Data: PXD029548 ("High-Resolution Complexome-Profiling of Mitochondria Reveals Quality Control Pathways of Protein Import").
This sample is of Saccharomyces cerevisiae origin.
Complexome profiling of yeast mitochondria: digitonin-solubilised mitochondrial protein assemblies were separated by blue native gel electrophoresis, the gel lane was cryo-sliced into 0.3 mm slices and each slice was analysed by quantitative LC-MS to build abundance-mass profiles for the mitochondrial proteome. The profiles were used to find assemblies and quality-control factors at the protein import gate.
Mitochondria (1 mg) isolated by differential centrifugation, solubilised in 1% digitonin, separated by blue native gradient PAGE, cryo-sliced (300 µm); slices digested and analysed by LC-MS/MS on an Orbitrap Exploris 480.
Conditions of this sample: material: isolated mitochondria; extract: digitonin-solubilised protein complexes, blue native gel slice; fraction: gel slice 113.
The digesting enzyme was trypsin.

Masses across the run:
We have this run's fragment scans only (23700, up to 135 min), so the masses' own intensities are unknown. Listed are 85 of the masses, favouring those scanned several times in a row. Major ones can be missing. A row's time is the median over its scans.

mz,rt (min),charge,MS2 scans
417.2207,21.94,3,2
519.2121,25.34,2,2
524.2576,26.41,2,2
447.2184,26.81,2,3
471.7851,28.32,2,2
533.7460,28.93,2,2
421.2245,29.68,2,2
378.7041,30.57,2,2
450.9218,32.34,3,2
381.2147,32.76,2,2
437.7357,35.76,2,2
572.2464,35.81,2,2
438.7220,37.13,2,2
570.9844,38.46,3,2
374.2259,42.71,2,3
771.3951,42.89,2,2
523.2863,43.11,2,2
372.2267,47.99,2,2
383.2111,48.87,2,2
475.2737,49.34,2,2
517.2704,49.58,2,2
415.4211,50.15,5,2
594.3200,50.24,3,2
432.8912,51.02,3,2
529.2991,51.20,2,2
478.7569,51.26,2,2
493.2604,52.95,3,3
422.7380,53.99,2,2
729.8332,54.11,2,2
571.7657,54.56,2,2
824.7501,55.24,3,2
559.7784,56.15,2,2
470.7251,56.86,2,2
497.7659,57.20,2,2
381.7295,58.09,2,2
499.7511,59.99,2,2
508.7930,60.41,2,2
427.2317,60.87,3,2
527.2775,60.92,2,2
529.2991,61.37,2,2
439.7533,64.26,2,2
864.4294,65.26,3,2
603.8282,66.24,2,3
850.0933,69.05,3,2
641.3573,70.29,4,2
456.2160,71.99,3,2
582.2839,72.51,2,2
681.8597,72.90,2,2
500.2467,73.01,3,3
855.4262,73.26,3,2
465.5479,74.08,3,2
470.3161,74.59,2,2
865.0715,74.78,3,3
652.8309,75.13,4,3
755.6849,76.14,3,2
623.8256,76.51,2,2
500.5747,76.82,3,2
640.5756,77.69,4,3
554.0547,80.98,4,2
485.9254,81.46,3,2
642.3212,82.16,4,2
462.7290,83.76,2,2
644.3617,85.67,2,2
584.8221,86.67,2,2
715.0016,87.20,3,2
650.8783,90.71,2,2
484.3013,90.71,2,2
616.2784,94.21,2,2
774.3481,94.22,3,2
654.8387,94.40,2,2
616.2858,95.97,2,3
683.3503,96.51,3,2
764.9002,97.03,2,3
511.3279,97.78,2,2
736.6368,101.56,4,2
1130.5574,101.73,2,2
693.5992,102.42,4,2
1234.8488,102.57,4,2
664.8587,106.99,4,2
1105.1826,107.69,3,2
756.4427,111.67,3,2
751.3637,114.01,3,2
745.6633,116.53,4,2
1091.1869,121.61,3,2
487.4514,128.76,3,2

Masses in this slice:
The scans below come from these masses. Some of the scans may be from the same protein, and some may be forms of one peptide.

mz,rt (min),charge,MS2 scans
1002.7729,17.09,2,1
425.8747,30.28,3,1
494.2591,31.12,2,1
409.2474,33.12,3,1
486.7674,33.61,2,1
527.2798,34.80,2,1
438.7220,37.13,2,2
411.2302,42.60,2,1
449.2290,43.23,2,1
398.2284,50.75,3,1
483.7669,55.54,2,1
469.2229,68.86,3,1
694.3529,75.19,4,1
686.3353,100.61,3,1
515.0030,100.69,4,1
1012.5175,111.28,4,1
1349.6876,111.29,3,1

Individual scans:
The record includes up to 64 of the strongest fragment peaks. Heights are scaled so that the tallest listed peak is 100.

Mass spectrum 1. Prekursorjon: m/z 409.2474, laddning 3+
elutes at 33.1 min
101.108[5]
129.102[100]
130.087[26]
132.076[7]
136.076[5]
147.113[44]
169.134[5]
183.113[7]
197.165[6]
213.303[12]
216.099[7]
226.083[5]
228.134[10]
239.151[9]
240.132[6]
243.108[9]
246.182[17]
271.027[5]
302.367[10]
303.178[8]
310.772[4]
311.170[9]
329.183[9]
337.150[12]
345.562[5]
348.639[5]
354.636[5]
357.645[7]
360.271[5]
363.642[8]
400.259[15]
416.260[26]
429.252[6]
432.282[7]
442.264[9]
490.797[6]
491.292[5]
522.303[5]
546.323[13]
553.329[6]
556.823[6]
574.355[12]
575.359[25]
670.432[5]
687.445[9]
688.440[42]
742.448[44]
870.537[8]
Proposed peptide: LNQKPVNSVVK
Est. probability: 0.99
Other candidates: none
Matched peaks:
101.108: imm K
129.102: y1-H2O
130.087: y1-NH3
147.113: y1
228.134: b2
246.182: y2
311.170: int PVN
432.282: y4
490.797: y9-H2O++
491.292: y9-NH3++
546.323: y5
556.823: y10++
742.448: y7
870.537: y8

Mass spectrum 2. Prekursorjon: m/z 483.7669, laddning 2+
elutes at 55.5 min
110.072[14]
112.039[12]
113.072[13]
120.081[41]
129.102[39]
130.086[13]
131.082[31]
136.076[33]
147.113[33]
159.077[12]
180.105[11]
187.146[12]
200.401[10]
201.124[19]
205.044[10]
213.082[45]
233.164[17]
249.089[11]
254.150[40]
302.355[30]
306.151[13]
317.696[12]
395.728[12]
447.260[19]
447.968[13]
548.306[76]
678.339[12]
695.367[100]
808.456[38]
Proposed peptide: GTLFTNSVK
Est. probability: 0.99
Other candidates: none
Matched peaks:
120.081: imm F
129.102: y1-H2O
130.086: y1-NH3
131.082: a2
147.113: y1
159.077: b2
254.150: b3-H2O
395.728: y7-H2O++
447.260: y4
548.306: y5
678.339: y6-NH3
695.367: y6
808.456: y7

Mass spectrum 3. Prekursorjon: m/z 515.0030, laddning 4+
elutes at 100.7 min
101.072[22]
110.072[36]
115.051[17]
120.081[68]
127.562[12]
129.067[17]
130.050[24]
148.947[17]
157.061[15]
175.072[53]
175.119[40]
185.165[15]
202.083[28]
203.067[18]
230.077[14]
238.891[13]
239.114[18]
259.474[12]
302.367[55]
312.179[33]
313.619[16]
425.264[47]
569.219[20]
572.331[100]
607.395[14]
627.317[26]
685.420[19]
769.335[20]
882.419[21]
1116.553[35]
Proposed peptide: DSNSSIVTHAMNDIFLHR
Est. probability: 0.90
Other candidates: none
Matched peaks:
110.072: imm H
120.081: imm F
175.072: a2
175.119: y1
202.083: int SN
203.067: b2
230.077: int ND
239.114: int TH
312.179: y2
425.264: y3
572.331: y4
627.317: y10++
685.420: y5
1116.553: y9

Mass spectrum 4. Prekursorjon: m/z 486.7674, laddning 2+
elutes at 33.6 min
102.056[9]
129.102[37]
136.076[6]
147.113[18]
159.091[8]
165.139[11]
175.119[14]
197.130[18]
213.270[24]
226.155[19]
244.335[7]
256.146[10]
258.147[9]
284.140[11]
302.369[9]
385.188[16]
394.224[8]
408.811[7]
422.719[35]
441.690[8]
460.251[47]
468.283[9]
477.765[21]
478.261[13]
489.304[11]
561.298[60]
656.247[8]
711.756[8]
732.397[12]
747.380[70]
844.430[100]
Proposed peptide: KPWTPSTR
Est. probability: 0.99
Other candidates: none
Matched peaks:
159.091: imm W
175.119: y1
226.155: b2
256.146: int PW-CO
284.140: int PW
385.188: int PWT
394.224: b3-H2O
422.719: y7++
460.251: y4
477.765: parent-H2O++
561.298: y5
747.380: y6
844.430: y7

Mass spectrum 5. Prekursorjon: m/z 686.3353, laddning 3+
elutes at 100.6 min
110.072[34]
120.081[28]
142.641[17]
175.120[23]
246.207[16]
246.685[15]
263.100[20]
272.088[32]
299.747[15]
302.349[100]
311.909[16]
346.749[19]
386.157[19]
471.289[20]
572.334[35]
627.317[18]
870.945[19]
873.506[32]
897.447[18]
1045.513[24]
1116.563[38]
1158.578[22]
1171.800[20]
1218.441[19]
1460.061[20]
Same neutral mass as scan 3, in a different charge state and at about the same time. The peaks in common include scan 3's y1, y4, y9 and y10++.
Proposed peptide: DSNSSIVTHAMNDIFLHR
Est. probability: 0.90
Other candidates: none
Matched peaks:
110.072: imm H
120.081: imm F
175.120: y1
572.334: y4
627.317: y10++
870.945: y15++
897.447: y7-NH3
1045.513: y8
1116.563: y9

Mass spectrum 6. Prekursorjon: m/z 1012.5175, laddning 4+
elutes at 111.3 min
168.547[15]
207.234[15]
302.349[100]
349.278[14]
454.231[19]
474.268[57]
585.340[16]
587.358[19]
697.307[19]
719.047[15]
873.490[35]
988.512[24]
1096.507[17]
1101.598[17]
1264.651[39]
Proposed peptide: LSVDGIPQQDLDVGDEIYVINEVGTIYIDGTQLPTTR
Est. probability: 0.60
Other candidates: none
Matched peaks:
454.231: b5-H2O
474.268: y4
585.340: b6
587.358: y5
873.490: y8
988.512: y9
1101.598: y10
1264.651: y11

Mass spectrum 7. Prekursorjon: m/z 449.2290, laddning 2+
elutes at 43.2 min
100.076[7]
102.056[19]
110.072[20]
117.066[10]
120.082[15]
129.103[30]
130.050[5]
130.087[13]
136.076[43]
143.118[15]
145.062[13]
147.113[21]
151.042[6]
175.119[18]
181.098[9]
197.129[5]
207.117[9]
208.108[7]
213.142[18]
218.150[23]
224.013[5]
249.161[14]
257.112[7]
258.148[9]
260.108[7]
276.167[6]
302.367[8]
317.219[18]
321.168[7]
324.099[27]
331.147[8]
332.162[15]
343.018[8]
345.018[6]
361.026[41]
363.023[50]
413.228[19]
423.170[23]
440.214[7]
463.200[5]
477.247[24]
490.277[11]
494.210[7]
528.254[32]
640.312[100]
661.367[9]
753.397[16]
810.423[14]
Proposed peptide: SGIYC(+57.02)VAK
Est. probability: 0.99
Other candidates: none
Matched peaks:
117.066: a2
129.103: y1-H2O
130.087: y1-NH3
136.076: imm Y
145.062: b2
147.113: y1
218.150: y2
258.148: b3
317.219: y3
331.147: int C(+57.02)VA
423.170: int YC(+57.02)V
477.247: y4
494.210: int GIYC(+57.02)
640.312: y5
753.397: y6
810.423: y7

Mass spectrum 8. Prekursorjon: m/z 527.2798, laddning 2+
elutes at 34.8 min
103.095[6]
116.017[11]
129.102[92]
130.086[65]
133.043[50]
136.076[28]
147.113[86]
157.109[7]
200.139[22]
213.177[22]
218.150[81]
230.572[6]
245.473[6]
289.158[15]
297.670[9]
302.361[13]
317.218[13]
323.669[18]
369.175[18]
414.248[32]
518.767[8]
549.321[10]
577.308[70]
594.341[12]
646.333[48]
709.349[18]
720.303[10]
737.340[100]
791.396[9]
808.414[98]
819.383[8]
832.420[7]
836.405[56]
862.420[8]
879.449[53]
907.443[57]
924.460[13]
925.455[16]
Against scan 7, this peptide measures about 156.10 Da heavier. The peaks in common include that scan's y1, y2 and y3. Moved by the same mass: that scan's b3 to 414.248 (b4 here).
Proposed peptide: RSGIYC(+57.02)VAK
Est. probability: 0.99
Other candidates: none
Matched peaks:
129.102: y1-H2O
130.086: y1-NH3
133.043: imm C(cam)
136.076: imm Y
147.113: y1
200.139: y2-H2O
218.150: y2
289.158: b5++
317.218: y3
369.175: b6++
414.248: b4
518.767: parent-NH3++
577.308: b5
709.349: a6
720.303: b6-NH3
737.340: b6
808.414: a7
819.383: b7-NH3
836.405: b7
879.449: y8-H2O
907.443: b8

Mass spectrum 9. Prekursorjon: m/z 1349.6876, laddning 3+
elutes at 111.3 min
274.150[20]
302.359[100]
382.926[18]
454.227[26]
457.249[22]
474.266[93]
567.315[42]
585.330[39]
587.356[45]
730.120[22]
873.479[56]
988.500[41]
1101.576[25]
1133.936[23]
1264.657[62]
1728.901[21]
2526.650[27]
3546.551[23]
Proposed peptide: LSVDGIPQQDLDVGDEIYVINEVGTIYIDGTQLPTTR
Est. probability: 0.60
Other candidates: none
Matched peaks:
454.227: b5-H2O
457.249: y4-NH3
474.266: y4
567.315: b6-H2O
585.330: b6
587.356: y5
873.479: y8
988.500: y9
1101.576: y10
1264.657: y11

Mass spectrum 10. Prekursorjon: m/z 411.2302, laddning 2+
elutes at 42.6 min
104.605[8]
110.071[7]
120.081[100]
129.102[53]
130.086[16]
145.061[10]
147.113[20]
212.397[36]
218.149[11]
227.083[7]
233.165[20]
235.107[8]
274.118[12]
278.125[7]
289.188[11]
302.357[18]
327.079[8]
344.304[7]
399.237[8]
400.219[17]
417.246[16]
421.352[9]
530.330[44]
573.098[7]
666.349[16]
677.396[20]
Proposed peptide: GSFIQAAK
Est. probability: 0.99
Other candidates: none
Matched peaks:
120.081: imm F
129.102: y1-H2O
130.086: y1-NH3
145.061: b2
147.113: y1
218.149: y2
235.107: int SF
274.118: b3-H2O
289.188: y3
399.237: y4-H2O
400.219: y4-NH3
417.246: y4
530.330: y5
677.396: y6

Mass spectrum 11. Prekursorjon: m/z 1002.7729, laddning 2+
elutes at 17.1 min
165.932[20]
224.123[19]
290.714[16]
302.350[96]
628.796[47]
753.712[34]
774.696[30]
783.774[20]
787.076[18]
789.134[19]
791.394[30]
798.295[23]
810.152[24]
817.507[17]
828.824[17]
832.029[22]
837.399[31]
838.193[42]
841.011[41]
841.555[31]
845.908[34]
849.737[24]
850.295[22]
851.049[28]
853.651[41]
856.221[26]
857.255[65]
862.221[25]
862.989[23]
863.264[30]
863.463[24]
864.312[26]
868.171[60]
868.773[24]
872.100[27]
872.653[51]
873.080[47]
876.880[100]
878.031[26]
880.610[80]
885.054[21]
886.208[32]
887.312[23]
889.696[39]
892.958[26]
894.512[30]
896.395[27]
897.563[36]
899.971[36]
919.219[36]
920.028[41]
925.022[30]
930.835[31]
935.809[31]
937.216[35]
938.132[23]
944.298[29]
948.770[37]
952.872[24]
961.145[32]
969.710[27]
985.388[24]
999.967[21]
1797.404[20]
Proposed peptide: unassigned

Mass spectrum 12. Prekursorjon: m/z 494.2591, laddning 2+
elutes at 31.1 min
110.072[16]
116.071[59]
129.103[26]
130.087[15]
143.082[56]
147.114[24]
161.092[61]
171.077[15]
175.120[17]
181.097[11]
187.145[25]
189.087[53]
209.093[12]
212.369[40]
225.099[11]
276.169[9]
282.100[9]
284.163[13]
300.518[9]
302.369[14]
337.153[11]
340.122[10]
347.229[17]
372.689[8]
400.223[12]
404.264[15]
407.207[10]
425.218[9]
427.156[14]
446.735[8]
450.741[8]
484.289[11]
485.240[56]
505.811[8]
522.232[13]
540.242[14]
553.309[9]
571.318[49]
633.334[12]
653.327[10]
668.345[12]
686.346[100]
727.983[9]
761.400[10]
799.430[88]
Proposed peptide: STLDSHSLK
Est. probability: 0.99
Other candidates: none
Matched peaks:
110.072: imm H
129.103: y1-H2O
130.087: y1-NH3
147.114: y1
161.092: a2
171.077: b2-H2O
189.087: b2
225.099: int SH
284.163: b3-H2O
347.229: y3
400.223: y7++
427.156: int DSHS
450.741: y8++
484.289: y4
553.309: y5-H2O
571.318: y5
668.345: y6-H2O
686.346: y6
799.430: y7

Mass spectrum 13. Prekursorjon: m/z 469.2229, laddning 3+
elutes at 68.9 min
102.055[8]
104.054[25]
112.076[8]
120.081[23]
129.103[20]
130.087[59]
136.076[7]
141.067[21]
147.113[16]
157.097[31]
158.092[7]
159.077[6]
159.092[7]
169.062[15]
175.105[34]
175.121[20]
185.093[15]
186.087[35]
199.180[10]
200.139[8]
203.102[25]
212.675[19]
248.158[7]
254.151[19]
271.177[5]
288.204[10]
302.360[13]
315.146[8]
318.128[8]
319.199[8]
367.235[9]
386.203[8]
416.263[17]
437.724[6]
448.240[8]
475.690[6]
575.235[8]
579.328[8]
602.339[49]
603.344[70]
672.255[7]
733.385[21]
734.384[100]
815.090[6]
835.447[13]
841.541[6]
Proposed peptide: none found

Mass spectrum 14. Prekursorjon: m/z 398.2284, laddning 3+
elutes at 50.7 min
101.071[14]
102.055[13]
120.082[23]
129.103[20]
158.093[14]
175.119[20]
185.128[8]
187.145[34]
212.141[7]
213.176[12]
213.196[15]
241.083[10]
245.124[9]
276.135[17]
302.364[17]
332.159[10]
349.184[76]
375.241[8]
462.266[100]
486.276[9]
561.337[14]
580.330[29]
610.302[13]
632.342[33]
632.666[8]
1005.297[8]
Proposed peptide: KVFQEVISSR
Est. probability: 0.99
Other candidates: none
Matched peaks:
101.071: imm Q
102.055: imm E
120.082: imm F
158.093: y1-NH3
175.119: y1
245.124: y2-NH3
276.135: int FQ
332.159: y3-NH3
349.184: y3
375.241: b3
462.266: y4
486.276: b4-NH3
561.337: y5
632.342: b5

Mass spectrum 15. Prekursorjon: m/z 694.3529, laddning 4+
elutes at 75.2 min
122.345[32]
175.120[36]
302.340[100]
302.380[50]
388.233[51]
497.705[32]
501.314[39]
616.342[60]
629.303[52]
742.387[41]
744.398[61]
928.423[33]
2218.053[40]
Proposed peptide: SPLENDPNRPHILYTGPEQDIVNR
Est. probability: 0.90
Other candidates: none
Matched peaks:
175.120: y1
388.233: y3
501.314: y4
616.342: y5
629.303: b11++
742.387: b13++
744.398: y6

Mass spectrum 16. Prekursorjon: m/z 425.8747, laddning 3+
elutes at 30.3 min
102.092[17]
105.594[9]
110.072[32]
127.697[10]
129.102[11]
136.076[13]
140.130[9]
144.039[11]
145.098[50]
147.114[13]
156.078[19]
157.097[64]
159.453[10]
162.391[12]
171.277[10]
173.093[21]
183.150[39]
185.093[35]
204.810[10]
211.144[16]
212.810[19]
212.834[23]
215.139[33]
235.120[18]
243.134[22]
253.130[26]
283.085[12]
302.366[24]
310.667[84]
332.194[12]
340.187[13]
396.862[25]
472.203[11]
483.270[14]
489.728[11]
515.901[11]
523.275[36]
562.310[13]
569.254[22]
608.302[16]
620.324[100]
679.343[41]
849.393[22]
Proposed peptide: SPLENDPNRPH
Est. probability: 0.99
Other candidates: none
Matched peaks:
110.072: imm H
156.078: y1
157.097: a2
183.150: int PL-CO
185.093: b2
211.144: int PL
215.139: int LE-CO
235.120: y2-H2O
243.134: int LE
253.130: y2
310.667: y5++
340.187: int PLE
396.862: y10+++
472.203: int LEND
489.728: y8++
523.275: y4
569.254: int PLEND
620.324: y5
849.393: y7

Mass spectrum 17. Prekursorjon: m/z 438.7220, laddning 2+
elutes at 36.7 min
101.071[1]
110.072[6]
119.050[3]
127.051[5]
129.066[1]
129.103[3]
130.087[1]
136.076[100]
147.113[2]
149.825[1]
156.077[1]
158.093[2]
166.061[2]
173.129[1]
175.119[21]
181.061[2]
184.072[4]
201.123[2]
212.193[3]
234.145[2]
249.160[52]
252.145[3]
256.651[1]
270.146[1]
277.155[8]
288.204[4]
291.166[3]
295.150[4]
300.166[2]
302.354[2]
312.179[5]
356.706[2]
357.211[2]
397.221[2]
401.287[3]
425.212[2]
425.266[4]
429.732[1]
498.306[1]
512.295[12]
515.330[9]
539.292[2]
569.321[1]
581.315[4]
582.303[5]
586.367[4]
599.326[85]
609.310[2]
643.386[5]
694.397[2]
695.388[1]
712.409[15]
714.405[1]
Proposed peptide: no confident match

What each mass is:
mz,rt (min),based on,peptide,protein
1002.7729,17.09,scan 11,unassigned,-
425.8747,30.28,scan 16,SPLENDPNRPH,POS5
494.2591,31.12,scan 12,STLDSHSLK,POS5
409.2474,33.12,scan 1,LNQKPVNSVVK,POS5
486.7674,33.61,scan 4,KPWTPSTR,POS5
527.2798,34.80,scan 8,RSGIYC(+57.02)VAK,POS5
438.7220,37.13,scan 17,unassigned,-
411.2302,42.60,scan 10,GSFIQAAK,CRC1
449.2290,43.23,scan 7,SGIYC(+57.02)VAK,POS5
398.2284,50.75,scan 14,KVFQEVISSR,POS5
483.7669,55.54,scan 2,GTLFTNSVK,CRC1
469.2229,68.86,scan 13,unassigned,-
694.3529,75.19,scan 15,SPLENDPNRPHILYTGPEQDIVNR,POS5
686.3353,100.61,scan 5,DSNSSIVTHAMNDIFLHR,POS5
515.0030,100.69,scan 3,DSNSSIVTHAMNDIFLHR,POS5
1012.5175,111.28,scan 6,LSVDGIPQQDLDVGDEIYVINEVGTIYIDGTQLPTTR (uncertain),"POS5, if the peptide is right"
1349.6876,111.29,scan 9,LSVDGIPQQDLDVGDEIYVINEVGTIYIDGTQLPTTR (uncertain),"POS5, if the peptide is right"

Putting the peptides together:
- Scans 1, 3, 4, 5, 7, 8, 12, 14, 15 and 16: 9 peptides of NADH kinase POS5, mitochondrial (POS5, Q06892). These scans cover residues 18-26, 75-82, 117-140, 189-198, 215-232, 316-326 and 377-385 of its 414 residues. Scans 6 and 9 may belong here too.
- Scans 2 and 10: 2 peptides of Mitochondrial carnitine carrier (CRC1, Q12289). These scans cover residues 88-96 and 175-182 of its 327 residues.